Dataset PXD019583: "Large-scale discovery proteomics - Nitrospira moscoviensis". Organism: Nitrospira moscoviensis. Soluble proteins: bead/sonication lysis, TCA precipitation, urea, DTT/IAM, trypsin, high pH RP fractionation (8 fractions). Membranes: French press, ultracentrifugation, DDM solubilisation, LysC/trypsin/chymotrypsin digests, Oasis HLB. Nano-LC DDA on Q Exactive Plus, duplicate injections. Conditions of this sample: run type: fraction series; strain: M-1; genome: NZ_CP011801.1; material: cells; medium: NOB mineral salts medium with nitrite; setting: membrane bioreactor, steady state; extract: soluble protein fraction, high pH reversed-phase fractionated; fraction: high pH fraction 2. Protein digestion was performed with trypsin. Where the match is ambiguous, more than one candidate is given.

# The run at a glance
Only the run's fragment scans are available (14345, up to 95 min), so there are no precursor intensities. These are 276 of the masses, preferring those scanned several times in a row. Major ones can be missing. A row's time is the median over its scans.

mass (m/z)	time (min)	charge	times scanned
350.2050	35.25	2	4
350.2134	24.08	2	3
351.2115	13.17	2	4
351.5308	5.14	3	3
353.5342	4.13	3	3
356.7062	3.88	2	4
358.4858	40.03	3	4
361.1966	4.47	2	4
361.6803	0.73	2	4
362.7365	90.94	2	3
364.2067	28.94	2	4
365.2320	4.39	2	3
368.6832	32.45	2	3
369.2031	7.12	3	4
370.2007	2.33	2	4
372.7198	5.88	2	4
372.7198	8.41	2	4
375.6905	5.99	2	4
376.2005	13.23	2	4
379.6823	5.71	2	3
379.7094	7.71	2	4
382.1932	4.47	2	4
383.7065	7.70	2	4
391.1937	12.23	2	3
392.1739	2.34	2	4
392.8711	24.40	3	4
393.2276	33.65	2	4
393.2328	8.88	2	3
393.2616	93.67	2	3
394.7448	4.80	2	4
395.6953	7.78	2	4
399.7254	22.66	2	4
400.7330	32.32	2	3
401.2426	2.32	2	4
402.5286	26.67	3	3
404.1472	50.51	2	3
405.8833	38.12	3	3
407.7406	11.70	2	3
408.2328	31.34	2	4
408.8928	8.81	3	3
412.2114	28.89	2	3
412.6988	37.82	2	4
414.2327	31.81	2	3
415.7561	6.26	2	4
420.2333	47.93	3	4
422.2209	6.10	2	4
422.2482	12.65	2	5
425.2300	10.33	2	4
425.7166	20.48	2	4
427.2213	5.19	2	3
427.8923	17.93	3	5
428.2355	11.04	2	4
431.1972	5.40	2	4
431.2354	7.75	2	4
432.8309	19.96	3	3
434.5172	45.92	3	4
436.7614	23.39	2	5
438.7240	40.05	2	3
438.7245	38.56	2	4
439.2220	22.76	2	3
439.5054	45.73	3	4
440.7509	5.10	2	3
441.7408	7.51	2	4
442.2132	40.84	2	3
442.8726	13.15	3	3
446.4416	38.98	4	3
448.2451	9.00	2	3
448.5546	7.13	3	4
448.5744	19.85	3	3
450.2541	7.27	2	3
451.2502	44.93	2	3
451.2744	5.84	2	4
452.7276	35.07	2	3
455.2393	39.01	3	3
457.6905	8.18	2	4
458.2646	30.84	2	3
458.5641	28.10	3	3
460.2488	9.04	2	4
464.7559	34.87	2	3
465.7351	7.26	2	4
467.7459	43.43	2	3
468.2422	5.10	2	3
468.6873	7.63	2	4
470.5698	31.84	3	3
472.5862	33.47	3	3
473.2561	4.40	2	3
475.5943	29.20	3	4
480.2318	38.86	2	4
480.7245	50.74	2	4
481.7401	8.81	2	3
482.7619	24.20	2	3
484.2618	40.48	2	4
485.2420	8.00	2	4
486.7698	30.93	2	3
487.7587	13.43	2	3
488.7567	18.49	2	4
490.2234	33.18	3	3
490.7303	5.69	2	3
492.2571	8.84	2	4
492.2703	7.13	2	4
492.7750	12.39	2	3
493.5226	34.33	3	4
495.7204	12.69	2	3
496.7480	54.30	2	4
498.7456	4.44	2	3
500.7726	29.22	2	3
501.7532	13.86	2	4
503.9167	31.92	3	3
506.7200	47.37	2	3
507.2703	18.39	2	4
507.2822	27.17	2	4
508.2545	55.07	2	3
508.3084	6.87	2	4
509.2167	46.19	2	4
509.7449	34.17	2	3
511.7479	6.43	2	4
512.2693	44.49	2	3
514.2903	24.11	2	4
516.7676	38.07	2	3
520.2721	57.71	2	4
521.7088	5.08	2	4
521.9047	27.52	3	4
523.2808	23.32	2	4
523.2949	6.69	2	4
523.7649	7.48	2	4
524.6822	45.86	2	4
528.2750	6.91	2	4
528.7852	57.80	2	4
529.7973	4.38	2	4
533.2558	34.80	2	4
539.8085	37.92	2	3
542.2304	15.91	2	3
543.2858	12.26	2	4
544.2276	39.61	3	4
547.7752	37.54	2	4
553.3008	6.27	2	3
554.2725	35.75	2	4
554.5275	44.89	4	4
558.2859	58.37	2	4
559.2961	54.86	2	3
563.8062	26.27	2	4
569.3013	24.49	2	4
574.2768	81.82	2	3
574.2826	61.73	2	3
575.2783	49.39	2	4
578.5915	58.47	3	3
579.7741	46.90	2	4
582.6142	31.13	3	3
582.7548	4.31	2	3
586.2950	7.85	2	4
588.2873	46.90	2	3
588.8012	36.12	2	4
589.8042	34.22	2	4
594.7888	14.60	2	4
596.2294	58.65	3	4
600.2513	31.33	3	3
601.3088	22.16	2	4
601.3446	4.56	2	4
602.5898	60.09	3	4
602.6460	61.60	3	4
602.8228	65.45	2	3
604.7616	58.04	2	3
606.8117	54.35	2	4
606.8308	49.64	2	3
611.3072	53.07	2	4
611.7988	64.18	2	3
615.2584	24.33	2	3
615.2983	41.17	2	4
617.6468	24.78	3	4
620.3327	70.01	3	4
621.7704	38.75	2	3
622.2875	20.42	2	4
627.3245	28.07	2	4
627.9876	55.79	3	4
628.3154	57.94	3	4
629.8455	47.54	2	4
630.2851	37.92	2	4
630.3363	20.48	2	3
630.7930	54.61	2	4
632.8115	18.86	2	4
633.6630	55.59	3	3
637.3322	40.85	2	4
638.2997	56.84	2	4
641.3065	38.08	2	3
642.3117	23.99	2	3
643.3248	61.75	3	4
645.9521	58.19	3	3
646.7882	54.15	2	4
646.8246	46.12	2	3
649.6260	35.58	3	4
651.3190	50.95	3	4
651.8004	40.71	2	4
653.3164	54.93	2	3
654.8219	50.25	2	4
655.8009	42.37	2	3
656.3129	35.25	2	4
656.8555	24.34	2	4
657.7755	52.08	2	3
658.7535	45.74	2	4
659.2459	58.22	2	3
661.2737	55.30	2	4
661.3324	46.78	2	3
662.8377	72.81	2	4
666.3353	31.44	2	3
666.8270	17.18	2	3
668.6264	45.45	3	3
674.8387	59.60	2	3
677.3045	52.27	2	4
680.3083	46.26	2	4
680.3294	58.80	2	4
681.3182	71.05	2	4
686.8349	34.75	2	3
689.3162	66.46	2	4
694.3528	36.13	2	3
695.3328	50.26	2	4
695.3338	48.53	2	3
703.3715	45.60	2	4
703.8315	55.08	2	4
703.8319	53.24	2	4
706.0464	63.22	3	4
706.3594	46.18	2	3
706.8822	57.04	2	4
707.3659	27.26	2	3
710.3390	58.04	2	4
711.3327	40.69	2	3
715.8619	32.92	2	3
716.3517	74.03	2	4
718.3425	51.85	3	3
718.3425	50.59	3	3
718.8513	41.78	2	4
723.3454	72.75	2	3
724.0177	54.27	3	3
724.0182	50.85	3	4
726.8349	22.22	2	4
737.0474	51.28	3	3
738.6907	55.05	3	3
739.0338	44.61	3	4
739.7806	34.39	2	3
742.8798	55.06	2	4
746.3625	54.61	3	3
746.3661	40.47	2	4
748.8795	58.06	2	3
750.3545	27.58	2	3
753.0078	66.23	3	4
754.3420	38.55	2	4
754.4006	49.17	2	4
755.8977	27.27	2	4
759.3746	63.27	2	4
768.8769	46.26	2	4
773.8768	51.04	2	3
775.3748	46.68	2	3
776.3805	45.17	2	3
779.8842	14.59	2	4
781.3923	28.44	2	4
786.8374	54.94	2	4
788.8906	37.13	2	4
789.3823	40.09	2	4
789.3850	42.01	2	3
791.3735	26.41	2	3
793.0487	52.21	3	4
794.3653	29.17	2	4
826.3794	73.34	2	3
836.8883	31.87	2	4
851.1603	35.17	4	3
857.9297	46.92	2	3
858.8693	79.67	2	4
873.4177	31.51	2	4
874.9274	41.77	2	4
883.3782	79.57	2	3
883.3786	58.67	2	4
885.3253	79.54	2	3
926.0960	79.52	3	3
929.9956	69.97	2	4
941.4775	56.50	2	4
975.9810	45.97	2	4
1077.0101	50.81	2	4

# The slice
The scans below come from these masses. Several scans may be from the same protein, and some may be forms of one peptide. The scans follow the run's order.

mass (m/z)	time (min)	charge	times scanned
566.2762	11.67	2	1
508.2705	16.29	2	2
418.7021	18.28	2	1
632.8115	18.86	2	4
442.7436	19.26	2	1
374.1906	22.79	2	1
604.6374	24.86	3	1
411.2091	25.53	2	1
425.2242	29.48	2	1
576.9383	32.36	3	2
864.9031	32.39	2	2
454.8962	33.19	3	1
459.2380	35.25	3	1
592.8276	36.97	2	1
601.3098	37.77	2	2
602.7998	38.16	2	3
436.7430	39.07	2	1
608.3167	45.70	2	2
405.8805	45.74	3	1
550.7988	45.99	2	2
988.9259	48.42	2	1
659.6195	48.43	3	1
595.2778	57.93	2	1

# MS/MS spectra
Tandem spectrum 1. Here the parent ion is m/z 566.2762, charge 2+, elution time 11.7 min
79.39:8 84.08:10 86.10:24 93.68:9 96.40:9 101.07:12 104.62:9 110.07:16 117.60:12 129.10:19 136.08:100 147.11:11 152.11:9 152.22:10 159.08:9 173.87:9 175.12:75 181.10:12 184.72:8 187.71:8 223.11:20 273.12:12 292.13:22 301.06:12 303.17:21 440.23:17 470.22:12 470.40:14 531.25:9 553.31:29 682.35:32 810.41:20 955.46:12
Assignments: 175.12: y1, 303.17: y2, 440.23: y3, 553.31: y4, 682.35: y5, 810.41: y6, 159.08: b2, 955.46: y7-H2O, 470.22: b8-H2O^2, 292.13: YQ internal, 86.10: immonium L/I, 101.07: immonium Q, 110.07: immonium H, 136.08: immonium Y
Potential peptides: {"ASYQELHQR": "99%"}
Source protein: Uncharacterized protein (NITMOv2_4420, A0A0K2GIM0)

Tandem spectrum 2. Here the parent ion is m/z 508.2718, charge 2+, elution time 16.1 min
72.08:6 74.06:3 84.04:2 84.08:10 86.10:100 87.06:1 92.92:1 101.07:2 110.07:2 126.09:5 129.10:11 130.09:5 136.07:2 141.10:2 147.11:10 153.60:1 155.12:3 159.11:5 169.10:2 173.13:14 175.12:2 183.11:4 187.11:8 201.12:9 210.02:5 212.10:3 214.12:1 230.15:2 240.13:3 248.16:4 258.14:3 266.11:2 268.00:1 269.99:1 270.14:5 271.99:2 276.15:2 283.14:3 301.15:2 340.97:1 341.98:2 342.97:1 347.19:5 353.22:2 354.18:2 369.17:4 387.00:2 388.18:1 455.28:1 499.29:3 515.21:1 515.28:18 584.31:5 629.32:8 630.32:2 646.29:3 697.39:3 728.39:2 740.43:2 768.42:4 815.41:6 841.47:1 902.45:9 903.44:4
Assignments: 147.11: y1, 276.15: y2, 347.19: y3, 515.28: y5, 258.14: y5^2, 629.32: y6, 728.39: y7, 815.41: y8, 902.45: y9, 201.12: b2, 129.10: y1-H2O, 130.09: y1-NH3, 183.11: b2-H2O, 270.14: b3-H2O, 173.13: a2, 141.10: PA-CO internal, 159.11: SV-CO internal, 169.10: PA internal, 187.11: SV internal, 212.10: NP internal, 214.12: VN internal, 240.13: PAA internal, 283.14: NPA internal, 301.15: SVN internal, 354.18: NPAA internal, 369.17: PAAE internal, 388.18: SSVN internal, 72.08: immonium V, 84.04: immonium E-H2O, 84.08: immonium K-NH3, 86.10: immonium L/I, 87.06: immonium N
Potential peptides: {"ISSVNPAAEK": "99%"}
Source protein: DNA-binding protein Fis / transcriptional regulator, Fis family (NITMOv2_0458, A0A0K2G7P6)

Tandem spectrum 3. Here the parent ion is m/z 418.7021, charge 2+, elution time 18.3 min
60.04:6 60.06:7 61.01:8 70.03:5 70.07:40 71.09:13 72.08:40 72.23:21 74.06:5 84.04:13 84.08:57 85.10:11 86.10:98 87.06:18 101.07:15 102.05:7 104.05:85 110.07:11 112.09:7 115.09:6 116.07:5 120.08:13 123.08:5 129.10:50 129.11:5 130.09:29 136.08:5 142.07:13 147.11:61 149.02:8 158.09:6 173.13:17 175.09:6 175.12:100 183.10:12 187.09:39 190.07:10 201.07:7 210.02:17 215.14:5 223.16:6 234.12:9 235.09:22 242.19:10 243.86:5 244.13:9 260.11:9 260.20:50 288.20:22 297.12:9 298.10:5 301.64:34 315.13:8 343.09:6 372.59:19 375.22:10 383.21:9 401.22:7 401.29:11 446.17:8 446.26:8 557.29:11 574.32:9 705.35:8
Assignments: 147.11: y1, 260.20: y2, 375.22: y3, 446.26: y4, 574.32: y5, 705.35: y6, 129.10: y1-H2O, 130.09: y1-NH3, 242.19: y2-H2O, 557.29: y5-NH3, 235.09: a2, 315.13: QAD internal, 84.04: immonium Q-NH3, 84.08: immonium K-NH3, 86.10: immonium L/I, 101.07: immonium Q, 104.05: immonium M
Potential peptides: {"MMQADIK": "99%"}
Source protein: Putative Sulfurtransferase TusA (NITMOv2_4517, A0A0K2GIX5)

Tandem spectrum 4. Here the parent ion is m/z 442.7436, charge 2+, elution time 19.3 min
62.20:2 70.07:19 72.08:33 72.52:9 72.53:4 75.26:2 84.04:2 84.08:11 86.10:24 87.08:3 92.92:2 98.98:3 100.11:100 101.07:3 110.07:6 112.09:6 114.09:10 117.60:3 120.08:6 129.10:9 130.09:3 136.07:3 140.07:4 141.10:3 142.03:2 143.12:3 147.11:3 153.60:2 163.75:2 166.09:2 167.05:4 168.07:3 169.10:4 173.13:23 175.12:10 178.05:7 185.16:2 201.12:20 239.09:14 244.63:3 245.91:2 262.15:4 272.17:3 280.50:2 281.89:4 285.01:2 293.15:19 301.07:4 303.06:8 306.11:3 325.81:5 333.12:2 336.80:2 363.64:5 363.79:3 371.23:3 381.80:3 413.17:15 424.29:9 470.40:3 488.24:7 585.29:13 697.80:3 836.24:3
Assignments: 175.12: y1, 262.15: y2, 488.24: y4, 244.63: y4^2, 585.29: y5, 293.15: y5^2, 201.12: b2, 173.13: a2, 70.07: immonium P, 72.08: immonium V, 84.04: immonium E-H2O, 86.10: immonium L/I, 112.09: immonium R-NH3
Potential peptides: {"SIVPPESR": "95%"}
Source protein: Maltokinase (NITMOv2_3869, A0A0K2GH40)

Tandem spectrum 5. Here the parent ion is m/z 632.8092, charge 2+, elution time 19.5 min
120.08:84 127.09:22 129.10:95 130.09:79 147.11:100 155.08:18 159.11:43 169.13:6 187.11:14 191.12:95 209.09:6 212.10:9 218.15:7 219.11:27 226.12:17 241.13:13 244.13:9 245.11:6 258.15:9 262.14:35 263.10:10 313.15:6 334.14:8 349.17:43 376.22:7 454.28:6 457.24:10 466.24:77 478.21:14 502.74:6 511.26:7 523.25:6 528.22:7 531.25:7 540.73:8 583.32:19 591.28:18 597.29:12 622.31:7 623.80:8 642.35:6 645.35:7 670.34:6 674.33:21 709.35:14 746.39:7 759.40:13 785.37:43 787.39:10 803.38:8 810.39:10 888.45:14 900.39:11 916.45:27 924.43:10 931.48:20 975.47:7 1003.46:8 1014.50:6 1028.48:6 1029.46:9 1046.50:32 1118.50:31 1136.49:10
Assignments: 147.11: y1, 262.14: y2, 349.17: y3, 478.21: y4, 674.33: y6, 931.48: y8, 466.24: y8^2, 1046.50: y9, 597.29: y10^2, 219.11: b2, 334.14: b3, 591.28: b5, 916.45: b8, 1118.50: b10, 129.10: y1-H2O, 130.09: y1-NH3, 244.13: y2-H2O, 245.11: y2-NH3, 457.24: y8-H2O^2, 191.12: a2, 888.45: a8, 623.80: precursor-H2O^2, 258.15: TR internal, 263.10: FD internal, 454.28: TRPV internal, 528.22: PVESD internal, 120.08: immonium F
Potential peptides: {"AFDTRPVESDK": "99%"}
Source protein: Nitroreductase (NITMOv2_0027, A0A0K2G684)
Probably mixed in: SVGPNTSVM(ox)SAAK, 2+, precursor 632.81. Ions: 187.11: b2, 218.15: y2, 376.22: y4, 523.25: y5, 622.31: y6, 709.35: y7

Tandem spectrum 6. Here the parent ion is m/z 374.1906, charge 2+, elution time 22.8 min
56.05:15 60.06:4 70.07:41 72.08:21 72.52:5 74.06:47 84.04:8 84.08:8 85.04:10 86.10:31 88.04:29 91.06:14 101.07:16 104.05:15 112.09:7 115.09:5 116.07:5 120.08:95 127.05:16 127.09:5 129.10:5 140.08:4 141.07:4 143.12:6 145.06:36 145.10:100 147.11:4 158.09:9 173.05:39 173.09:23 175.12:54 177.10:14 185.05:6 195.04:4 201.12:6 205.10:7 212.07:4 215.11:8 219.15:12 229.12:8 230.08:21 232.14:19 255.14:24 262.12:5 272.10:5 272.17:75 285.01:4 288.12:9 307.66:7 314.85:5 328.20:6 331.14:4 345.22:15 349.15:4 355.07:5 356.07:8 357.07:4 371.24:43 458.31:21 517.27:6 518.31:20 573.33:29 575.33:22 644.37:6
Assignments: 175.12: y1, 272.17: y2, 371.24: y3, 518.31: y4, 575.33: y5, 173.05: b2, 230.08: b3, 158.09: y1-NH3, 255.14: y2-NH3, 212.07: b3-H2O, 88.04: a1, 145.06: a2, 177.10: GF-CO internal, 205.10: GF internal, 262.12: GGF internal, 70.07: immonium P, 72.08: immonium V, 112.09: immonium R-NH3, 120.08: immonium F
Potential peptides: {"DGGFVPR": "99%"}
Source protein: Dihydrolipoamide acetyltransferase component of pyruvate dehydrogenase complex (aceF, A0A0K2GHK3)
Probably mixed in: TADLLGR, 2+, precursor 373.21. Ions: 173.09: b2, 232.14: y2, 288.12: b3, 345.22: y3, 458.31: y4, 573.33: y5, 644.37: y6

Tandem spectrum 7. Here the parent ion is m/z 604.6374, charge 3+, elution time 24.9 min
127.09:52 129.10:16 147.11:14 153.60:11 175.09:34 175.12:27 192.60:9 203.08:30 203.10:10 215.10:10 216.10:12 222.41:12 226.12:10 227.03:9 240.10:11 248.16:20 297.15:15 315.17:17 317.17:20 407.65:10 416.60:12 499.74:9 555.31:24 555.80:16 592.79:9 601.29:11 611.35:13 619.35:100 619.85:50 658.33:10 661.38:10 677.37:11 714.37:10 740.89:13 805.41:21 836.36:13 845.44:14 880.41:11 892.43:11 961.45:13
Assignments: 147.11: y1, 619.35: y11^2, 740.89: y13^2, 805.41: y14^2, 203.08: b2, 129.10: y1-H2O, 175.09: a2
Potential peptides: {"AMEQDPTIGERPSRPK": "90%"}
Source protein: 6,7-dimethyl-8-ribityllumazine synthase (ribE, A0A0K2G9T0)

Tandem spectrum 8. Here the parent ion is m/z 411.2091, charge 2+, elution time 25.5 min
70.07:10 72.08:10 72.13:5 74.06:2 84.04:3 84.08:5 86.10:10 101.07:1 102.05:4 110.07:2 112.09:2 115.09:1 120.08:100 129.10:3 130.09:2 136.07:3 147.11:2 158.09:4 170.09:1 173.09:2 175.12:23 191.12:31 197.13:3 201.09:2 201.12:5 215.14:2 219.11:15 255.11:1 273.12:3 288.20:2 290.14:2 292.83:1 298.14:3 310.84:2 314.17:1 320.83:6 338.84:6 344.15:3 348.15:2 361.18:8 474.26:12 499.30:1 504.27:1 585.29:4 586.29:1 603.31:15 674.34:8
Assignments: 175.12: y1, 290.14: y2, 361.18: y3, 474.26: y4, 603.31: y5, 674.34: y6, 219.11: b2, 348.15: b3, 158.09: y1-NH3, 273.12: y2-NH3, 344.15: y3-NH3, 585.29: y5-H2O, 191.12: a2, 173.09: AE-CO internal, 201.09: AE internal, 314.17: AEL internal, 84.04: immonium E-H2O, 86.10: immonium L/I, 102.05: immonium E, 112.09: immonium R-NH3, 120.08: immonium F
Potential peptides: {"FAELADR": "99%"}
Source protein: lipopolysaccharide heptosyltransferase II (NITMOv2_3518, A0A0K2GG35)

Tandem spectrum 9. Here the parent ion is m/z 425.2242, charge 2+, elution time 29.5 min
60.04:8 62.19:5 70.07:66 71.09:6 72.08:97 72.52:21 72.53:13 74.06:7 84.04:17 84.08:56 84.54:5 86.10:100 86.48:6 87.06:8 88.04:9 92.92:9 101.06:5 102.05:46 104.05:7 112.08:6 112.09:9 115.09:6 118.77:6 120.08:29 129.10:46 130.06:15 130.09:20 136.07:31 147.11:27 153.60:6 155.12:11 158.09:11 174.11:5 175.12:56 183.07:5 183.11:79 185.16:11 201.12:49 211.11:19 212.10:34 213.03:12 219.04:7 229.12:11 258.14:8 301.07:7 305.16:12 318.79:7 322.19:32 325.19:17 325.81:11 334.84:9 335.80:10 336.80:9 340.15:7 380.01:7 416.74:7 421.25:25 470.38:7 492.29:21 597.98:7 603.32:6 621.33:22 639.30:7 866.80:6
Assignments: 175.12: y1, 322.19: y2, 421.25: y3, 492.29: y4, 621.33: y5, 229.12: b2, 158.09: y1-NH3, 305.16: y2-NH3, 603.32: y5-H2O, 211.11: b2-H2O, 340.15: b3-H2O, 102.05: a1, 201.12: a2, 72.08: immonium V, 84.04: immonium E-H2O, 112.09: immonium R-NH3, 120.08: immonium F
Potential peptides: {"EVEAVFR": "99%"}
Source protein: Maltokinase (NITMOv2_3869, A0A0K2GH40)

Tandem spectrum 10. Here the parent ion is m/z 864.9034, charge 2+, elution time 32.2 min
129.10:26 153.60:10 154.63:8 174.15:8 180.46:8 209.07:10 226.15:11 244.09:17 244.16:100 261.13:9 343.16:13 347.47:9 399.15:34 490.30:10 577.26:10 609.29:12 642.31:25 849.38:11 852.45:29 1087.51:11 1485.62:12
Assignments: 244.16: y2, 642.31: y6, 852.45: y8, 577.26: b6, 1087.51: b10, 129.10: y1-H2O, 226.15: y2-H2O, 244.09: b3-H2O, 399.15: PADD internal, 609.29: PLPADD internal
Potential peptides: {"SSSEVSYHPLPADDPK": "90%"}
Source protein: UDP-glucuronate decarboxylase (Uxs, A0A0K2GFL2)

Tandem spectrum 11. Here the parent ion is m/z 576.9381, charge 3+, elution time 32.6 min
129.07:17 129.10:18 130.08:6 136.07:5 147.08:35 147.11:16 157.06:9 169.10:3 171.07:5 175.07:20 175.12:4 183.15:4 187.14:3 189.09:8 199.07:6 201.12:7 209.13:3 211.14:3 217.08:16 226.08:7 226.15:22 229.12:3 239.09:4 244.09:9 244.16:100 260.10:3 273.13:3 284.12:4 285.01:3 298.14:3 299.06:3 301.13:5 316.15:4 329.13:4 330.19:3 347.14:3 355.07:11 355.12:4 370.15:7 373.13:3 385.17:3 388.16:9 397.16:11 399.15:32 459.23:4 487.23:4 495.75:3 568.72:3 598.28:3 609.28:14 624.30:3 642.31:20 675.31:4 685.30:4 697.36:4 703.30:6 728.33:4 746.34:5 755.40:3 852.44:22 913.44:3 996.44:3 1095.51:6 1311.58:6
Same neutral mass as scan 10, at another charge and at about the same time. The peaks in common include that scan's y2, y6 and y8.
Assignments: 147.11: y1, 244.16: y2, 273.13: y5^2, 642.31: y6, 852.44: y8, 175.07: b2, 129.10: y1-H2O, 130.08: y1-NH3, 226.15: y2-H2O, 624.30: y6-H2O, 157.06: b2-H2O, 244.09: b3-H2O, 373.13: b4-H2O, 147.08: a2, 169.10: PA internal, 183.15: PL-CO internal, 189.09: SE-CO internal, 199.07: SE-H2O internal, 201.12: EV-CO internal, 211.14: PL internal, 217.08: SE internal, 229.12: EV internal, 284.12: PAD internal, 298.14: SEV-H2O internal, 301.13: YH internal, 316.15: SEV internal, 370.15: SYH-H2O internal, 388.16: SYH internal, 399.15: PADD internal, 487.23: VSYH internal, 609.28: PLPADD internal, 136.07: immonium Y
Potential peptides: {"SSSEVSYHPLPADDPK": "90%"}
Source protein: UDP-glucuronate decarboxylase (Uxs, A0A0K2GFL2)

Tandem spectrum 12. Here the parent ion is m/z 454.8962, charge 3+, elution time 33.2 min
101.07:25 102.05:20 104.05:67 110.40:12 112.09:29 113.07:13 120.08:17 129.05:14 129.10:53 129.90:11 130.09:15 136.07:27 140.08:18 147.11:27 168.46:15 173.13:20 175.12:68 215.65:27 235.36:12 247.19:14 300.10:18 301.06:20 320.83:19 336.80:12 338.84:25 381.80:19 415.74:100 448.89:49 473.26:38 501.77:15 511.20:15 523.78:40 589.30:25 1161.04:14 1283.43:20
Assignments: 175.12: y1, 215.65: y3^2, 415.74: y7^2, 473.26: y8^2, 523.78: y9^2, 589.30: y10^2, 300.10: b3-NH3, 101.07: a1, 448.89: precursor-H2O^3, 102.05: immonium E, 104.05: immonium M, 112.09: immonium R-NH3
Potential peptides: {"QGMTDGLTEVRR": "99%"}
Source protein: Uncharacterized protein (NITMOv2_4420, A0A0K2GIM0)

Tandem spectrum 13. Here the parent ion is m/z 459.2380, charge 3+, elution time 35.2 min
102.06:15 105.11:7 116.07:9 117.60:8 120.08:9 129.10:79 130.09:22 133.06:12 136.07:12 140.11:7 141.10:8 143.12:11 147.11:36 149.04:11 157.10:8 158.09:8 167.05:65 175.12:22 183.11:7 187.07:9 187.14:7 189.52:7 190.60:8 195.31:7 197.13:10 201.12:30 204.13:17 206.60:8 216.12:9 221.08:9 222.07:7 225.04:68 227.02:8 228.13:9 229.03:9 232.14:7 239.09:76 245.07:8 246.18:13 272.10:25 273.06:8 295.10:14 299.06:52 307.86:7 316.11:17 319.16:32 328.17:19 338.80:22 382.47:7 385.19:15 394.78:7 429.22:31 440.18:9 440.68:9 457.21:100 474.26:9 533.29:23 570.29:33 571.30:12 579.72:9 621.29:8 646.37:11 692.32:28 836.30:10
Assignments: no ion series assigned
Potential peptides: unknown

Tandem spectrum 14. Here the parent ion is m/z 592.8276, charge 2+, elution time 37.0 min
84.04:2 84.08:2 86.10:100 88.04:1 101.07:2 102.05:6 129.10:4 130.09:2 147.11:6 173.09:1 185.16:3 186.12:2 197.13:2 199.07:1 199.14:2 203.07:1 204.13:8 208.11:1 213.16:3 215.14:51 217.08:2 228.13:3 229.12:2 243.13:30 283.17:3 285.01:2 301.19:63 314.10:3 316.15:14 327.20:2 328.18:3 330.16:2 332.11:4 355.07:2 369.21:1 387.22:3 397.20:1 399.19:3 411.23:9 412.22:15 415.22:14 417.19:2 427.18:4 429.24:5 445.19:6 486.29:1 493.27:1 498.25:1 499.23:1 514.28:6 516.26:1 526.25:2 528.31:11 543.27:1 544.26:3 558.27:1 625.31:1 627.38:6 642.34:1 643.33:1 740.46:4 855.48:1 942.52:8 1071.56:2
Assignments: 147.11: y1, 204.13: y2, 301.19: y3, 429.24: y4, 528.31: y5, 627.38: y6, 740.46: y7, 942.52: y9, 1071.56: y10, 243.13: b2, 330.16: b3, 445.19: b4, 558.27: b5, 129.10: y1-H2O, 130.09: y1-NH3, 186.12: y2-H2O, 283.17: y3-H2O, 411.23: y4-H2O, 412.22: y4-NH3, 427.18: b4-H2O, 215.14: a2, 417.19: a4, 185.16: LV-CO internal, 199.07: ES-H2O internal, 199.14: VV internal, 203.07: SD internal, 213.16: LV internal, 217.08: ES internal, 228.13: VQ internal, 229.12: DL internal, 314.10: ESD-H2O internal, 316.15: SDL internal, 327.20: VVQ internal, 328.18: DLV internal, 332.11: ESD internal, 415.22: SDLV internal, 84.04: immonium E-H2O, 84.08: immonium K-NH3, 86.10: immonium L/I, 88.04: immonium D, 101.07: immonium Q, 102.05: immonium E
Potential peptides: {"IESDLVVQPGK": "99%"}
Source protein: PilZ domain-containing protein (NITMOv2_2282, A0A0K2GCM3)

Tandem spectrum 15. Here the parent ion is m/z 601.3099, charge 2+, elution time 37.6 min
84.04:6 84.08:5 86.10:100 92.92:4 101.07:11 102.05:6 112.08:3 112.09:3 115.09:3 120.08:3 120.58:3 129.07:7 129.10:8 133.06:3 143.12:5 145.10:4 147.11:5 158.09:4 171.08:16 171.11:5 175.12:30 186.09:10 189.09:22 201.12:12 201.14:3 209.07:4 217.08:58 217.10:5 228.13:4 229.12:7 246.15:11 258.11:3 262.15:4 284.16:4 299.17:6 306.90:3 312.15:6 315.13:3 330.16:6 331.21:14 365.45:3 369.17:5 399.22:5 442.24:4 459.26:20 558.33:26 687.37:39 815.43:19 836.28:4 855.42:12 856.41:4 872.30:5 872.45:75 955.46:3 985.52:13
Assignments: 175.12: y1, 331.21: y3, 459.26: y4, 558.33: y5, 687.37: y6, 815.43: y7, 872.45: y8, 217.08: b2, 330.16: b3, 158.09: y1-NH3, 442.24: y4-NH3, 399.22: y7-H2O^2, 855.42: y8-NH3, 312.15: b3-H2O, 369.17: b4-H2O, 189.09: a2, 143.12: LG-CO internal, 171.11: LG internal, 186.09: GQ internal, 201.12: DL-CO internal, 228.13: VQ internal, 229.12: DL internal, 258.11: QE internal, 299.17: LGQ internal, 315.13: GQE internal, 84.04: immonium E-H2O, 86.10: immonium L/I, 101.07: immonium Q, 102.05: immonium E, 112.09: immonium R-NH3
Potential peptides: {"TDLGQEVQGVR": "99%"}
Source protein: Uncharacterized protein (NITMOv2_4420, A0A0K2GIM0)

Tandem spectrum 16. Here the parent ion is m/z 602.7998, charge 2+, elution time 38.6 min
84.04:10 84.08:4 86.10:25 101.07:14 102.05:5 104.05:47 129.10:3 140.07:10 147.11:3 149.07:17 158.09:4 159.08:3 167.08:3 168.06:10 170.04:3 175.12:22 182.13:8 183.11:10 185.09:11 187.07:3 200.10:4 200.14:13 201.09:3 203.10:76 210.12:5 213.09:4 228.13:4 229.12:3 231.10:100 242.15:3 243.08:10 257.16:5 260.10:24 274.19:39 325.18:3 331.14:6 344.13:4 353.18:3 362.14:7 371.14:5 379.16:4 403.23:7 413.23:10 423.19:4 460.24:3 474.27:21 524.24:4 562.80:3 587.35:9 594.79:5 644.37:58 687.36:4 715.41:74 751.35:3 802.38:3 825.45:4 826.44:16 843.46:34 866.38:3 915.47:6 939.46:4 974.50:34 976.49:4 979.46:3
Assignments: 175.12: y1, 274.19: y2, 403.23: y3, 474.27: y4, 587.35: y5, 644.37: y6, 715.41: y7, 843.46: y8, 974.50: y9, 231.10: b2, 362.14: b3, 158.09: y1-NH3, 257.16: y2-NH3, 825.45: y8-H2O, 826.44: y8-NH3, 413.23: y8-H2O^2, 213.09: b2-H2O, 344.13: b3-H2O, 203.10: a2, 200.10: QA internal, 201.09: AE internal, 229.12: EV internal, 242.15: AGL internal, 260.10: MQ internal, 331.14: MQA internal, 84.04: immonium E-H2O, 86.10: immonium L/I, 101.07: immonium Q, 102.05: immonium E, 104.05: immonium M
Potential peptides: {"TEMQAGLAEVR": "99%"}
Source protein: Uncharacterized protein (NITMOv2_4420, A0A0K2GIM0)

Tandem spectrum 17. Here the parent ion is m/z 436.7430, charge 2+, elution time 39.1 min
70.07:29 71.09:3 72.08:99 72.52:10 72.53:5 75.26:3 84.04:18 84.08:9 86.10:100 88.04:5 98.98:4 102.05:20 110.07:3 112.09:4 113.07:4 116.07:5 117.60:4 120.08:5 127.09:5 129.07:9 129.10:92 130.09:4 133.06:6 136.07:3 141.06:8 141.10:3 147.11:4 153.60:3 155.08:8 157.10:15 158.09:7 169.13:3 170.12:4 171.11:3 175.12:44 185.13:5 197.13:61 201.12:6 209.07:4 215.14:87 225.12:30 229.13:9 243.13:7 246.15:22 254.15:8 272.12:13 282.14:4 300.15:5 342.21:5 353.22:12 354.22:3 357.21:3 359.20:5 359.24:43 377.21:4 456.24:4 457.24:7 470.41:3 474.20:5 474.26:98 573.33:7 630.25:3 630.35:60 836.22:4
Assignments: 175.12: y1, 246.15: y2, 359.24: y3, 474.26: y4, 573.33: y5, 630.35: y6, 243.13: b2, 300.15: b3, 158.09: y1-NH3, 229.13: y2-NH3, 342.21: y3-NH3, 457.24: y4-NH3, 225.12: b2-H2O, 282.14: b3-H2O, 102.05: a1, 215.14: a2, 129.10: GV-CO internal, 157.10: GV internal, 171.11: LG internal, 185.13: LA internal, 272.12: GVD internal, 72.08: immonium V, 84.04: immonium E-H2O, 86.10: immonium L/I, 88.04: immonium D, 112.09: immonium R-NH3
Potential peptides: {"ELGVDLAR": "99%"}
Source protein: Dihydrolipoamide acetyltransferase component of pyruvate dehydrogenase complex (aceF, A0A0K2GHK3)

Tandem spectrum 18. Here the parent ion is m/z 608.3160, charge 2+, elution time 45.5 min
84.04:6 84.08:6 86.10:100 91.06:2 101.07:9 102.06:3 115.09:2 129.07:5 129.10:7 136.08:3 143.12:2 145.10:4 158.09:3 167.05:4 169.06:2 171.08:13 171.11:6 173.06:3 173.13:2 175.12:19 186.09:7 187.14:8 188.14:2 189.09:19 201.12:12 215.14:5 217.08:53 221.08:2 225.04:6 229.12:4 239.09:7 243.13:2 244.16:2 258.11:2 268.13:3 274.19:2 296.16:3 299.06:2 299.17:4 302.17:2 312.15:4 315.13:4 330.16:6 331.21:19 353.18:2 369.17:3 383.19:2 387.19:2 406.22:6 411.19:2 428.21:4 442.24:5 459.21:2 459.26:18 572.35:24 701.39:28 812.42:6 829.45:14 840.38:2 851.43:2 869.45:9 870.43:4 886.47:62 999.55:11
Assignments: 175.12: y1, 274.19: y2, 331.21: y3, 459.26: y4, 572.35: y5, 701.39: y6, 829.45: y7, 886.47: y8, 999.55: y9, 217.08: b2, 330.16: b3, 387.19: b4, 158.09: y1-NH3, 442.24: y4-NH3, 812.42: y7-NH3, 406.22: y7-H2O^2, 869.45: y8-NH3, 312.15: b3-H2O, 369.17: b4-H2O, 189.09: a2, 302.17: a3, 143.12: LG-CO internal, 171.11: LG internal, 186.09: GQ internal, 201.12: DL-CO internal, 215.14: EI-CO internal, 229.12: DL internal, 243.13: EI internal, 258.11: QE internal, 299.17: LGQ internal, 315.13: GQE internal, 428.21: LGQE internal, 84.04: immonium E-H2O, 86.10: immonium L/I, 101.07: immonium Q, 102.06: immonium E
Potential peptides: {"TDLGQEIQGVR": "99%"}
Source protein: Uncharacterized protein (NITMOv2_4420, A0A0K2GIM0)

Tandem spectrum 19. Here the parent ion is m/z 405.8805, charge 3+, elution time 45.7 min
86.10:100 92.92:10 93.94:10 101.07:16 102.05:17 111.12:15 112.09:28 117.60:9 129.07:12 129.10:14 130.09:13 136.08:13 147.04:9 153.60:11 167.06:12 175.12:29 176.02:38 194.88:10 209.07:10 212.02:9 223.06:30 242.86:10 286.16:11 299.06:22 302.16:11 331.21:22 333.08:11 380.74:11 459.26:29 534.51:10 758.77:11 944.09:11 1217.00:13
The same neutral mass as scan 18, at another charge and at about the same time. Recurring here: that scan's y1, y3 and y4.
Assignments: 175.12: y1, 331.21: y3, 459.26: y4, 86.10: immonium L/I, 101.07: immonium Q, 102.05: immonium E, 112.09: immonium R-NH3
Potential peptides: {"TDLGQEIQGVR": "90%"}
Source protein: Uncharacterized protein (NITMOv2_4420, A0A0K2GIM0)

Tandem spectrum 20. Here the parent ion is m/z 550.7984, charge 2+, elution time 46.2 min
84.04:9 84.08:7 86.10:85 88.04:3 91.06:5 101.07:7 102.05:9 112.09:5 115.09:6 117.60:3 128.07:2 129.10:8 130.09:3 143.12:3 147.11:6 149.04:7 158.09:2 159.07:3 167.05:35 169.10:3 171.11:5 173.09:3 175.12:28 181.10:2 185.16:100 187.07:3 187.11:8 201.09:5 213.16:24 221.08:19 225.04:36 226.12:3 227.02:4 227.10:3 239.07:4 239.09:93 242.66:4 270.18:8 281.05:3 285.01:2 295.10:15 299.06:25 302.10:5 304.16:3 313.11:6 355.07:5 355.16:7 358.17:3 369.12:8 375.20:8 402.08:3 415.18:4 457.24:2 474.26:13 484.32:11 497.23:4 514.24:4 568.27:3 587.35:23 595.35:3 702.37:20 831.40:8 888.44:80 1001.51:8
Assignments: 175.12: y1, 304.16: y2, 375.20: y3, 474.26: y4, 587.35: y5, 702.37: y6, 831.40: y7, 888.44: y8, 1001.51: y9, 213.16: b2, 270.18: b3, 514.24: b5, 158.09: y1-NH3, 358.17: y3-NH3, 457.24: y4-NH3, 185.16: a2, 143.12: LG-CO internal, 159.07: GE-CO internal, 171.11: LG internal, 173.09: AE-CO internal, 187.07: GE internal, 201.09: AE internal, 302.10: GED internal, 415.18: LGED internal, 84.04: immonium E-H2O, 86.10: immonium L/I, 88.04: immonium D, 102.05: immonium E, 112.09: immonium R-NH3
Potential peptides: {"VLGEDIVAER": "99%"}
Source protein: Molybdopterin molybdenumtransferase (moeA, A0A0K2GGH8)

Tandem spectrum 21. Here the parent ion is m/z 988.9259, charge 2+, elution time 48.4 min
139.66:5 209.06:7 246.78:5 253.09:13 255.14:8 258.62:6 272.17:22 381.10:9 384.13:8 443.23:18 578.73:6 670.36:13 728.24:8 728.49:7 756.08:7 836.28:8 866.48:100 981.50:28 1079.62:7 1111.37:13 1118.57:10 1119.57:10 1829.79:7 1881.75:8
Assignments: 272.17: y2, 443.23: y4, 670.36: y6, 866.48: y8, 981.50: y9, 1118.57: y10, 728.24: b7, 1111.37: b10, 255.14: y2-NH3, 381.10: b4-NH3, 253.09: HD internal, 384.13: MHD internal, 1119.57: y10 13C
Potential peptides: {"(pyro)-QNGDQDSMHDPVNIGNPR": "90%"}
Source protein: UDP-glucuronate decarboxylase (Uxs, A0A0K2GFL2)

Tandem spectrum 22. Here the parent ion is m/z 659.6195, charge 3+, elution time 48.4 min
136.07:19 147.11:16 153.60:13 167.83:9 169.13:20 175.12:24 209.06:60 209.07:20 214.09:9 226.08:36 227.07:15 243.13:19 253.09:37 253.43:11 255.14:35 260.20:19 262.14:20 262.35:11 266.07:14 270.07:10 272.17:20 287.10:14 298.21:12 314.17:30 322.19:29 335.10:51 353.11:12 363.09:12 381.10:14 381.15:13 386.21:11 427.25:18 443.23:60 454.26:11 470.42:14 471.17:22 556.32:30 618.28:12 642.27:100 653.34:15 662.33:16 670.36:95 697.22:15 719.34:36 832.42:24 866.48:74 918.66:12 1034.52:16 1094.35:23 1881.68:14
The same neutral mass as scan 21, in a different charge state and at about the same time. Shared peaks include scan 21's y2, y4, y6 and y8.
Assignments: 175.12: y1, 272.17: y2, 386.21: y3, 443.23: y4, 556.32: y5, 670.36: y6, 866.48: y8, 226.08: b2, 255.14: y2-NH3, 653.34: y6-NH3, 209.06: b2-NH3, 266.07: b3-NH3, 381.10: b4-NH3, 1094.35: b10-NH3, 253.09: HD internal, 287.10: NGD internal
Potential peptides: {"(pyro)-QNGDQDSMHDPVNIGNPR": "90%"}
Source protein: UDP-glucuronate decarboxylase (Uxs, A0A0K2GFL2)

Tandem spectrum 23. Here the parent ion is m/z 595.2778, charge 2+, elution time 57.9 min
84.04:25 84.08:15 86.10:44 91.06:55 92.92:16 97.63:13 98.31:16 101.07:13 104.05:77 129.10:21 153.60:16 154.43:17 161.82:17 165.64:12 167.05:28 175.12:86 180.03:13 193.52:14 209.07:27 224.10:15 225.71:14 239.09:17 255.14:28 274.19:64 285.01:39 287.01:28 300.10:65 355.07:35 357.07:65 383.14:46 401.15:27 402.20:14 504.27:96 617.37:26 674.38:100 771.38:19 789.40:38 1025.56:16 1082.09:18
Assignments: 175.12: y1, 274.19: y2, 504.27: y4, 674.38: y6, 789.40: y7, 300.10: b3, 401.15: b4, 383.14: b4-H2O, 84.04: a1, 86.10: immonium L/I, 101.07: immonium Q, 104.05: immonium M
Potential peptides: {"(pyro)-QGMTDGLTEVR": "99%"}
Source protein: Uncharacterized protein (NITMOv2_4420, A0A0K2GIM0)

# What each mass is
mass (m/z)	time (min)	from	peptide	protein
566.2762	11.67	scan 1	ASYQELHQR	Uncharacterized protein (A0A0K2GIM0)
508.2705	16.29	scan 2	ISSVNPAAEK	DNA-binding protein Fis / transcriptional regulator, Fis family (A0A0K2G7P6)
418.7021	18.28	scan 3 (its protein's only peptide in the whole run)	MMQADIK	Putative Sulfurtransferase TusA (A0A0K2GIX5) (rests on one peptide)
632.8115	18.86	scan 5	AFDTRPVESDK	Nitroreductase (A0A0K2G684)
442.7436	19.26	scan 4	SIVPPESR	Maltokinase (A0A0K2GH40)
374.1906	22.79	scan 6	DGGFVPR	aceF
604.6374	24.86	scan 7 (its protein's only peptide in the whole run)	AMEQDPTIGERPSRPK	ribE (rests on one peptide)
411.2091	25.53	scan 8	FAELADR	lipopolysaccharide heptosyltransferase II (A0A0K2GG35)
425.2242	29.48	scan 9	EVEAVFR	Maltokinase (A0A0K2GH40)
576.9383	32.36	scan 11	SSSEVSYHPLPADDPK	Uxs
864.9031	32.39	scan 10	SSSEVSYHPLPADDPK	Uxs
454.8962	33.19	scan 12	QGMTDGLTEVRR	Uncharacterized protein (A0A0K2GIM0)
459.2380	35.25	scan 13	unlabelled	-
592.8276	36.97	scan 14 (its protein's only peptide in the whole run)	IESDLVVQPGK	PilZ domain-containing protein (A0A0K2GCM3) (rests on one peptide)
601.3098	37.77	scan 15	TDLGQEVQGVR	Uncharacterized protein (A0A0K2GIM0)
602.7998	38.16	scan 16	TEMQAGLAEVR	Uncharacterized protein (A0A0K2GIM0)
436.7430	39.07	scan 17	ELGVDLAR	aceF
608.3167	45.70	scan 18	TDLGQEIQGVR	Uncharacterized protein (A0A0K2GIM0)
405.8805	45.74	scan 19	TDLGQEIQGVR	Uncharacterized protein (A0A0K2GIM0)
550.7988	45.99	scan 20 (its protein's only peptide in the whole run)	VLGEDIVAER	moeA (rests on one peptide)
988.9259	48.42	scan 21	(pyro)-QNGDQDSMHDPVNIGNPR	Uxs
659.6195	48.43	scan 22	(pyro)-QNGDQDSMHDPVNIGNPR	Uxs
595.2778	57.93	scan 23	(pyro)-QGMTDGLTEVR	Uncharacterized protein (A0A0K2GIM0)

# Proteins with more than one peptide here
- Scans 1, 12, 15, 16, 18, 19 and 23: 6 peptides of Uncharacterized protein (NITMOv2_4420, A0A0K2GIM0). These scans cover residues 33-55, 84-94, 106-116 and 234-242 of its 250 residues.
- Scans 4 and 9: 2 peptides of Maltokinase (NITMOv2_3869, A0A0K2GH40). These scans cover residues 165-172 and 382-388 of its 558 residues.
- Scans 6 and 17: 2 peptides of Dihydrolipoamide acetyltransferase component of pyruvate dehydrogenase complex (aceF, A0A0K2GHK3). These scans cover residues 158-165 and 397-403 of its 443 residues.
- Scans 10, 11, 21 and 22: 2 peptides of UDP-glucuronate decarboxylase (Uxs, A0A0K2GFL2). These scans cover residues 248-265 and 282-297 of its 339 residues.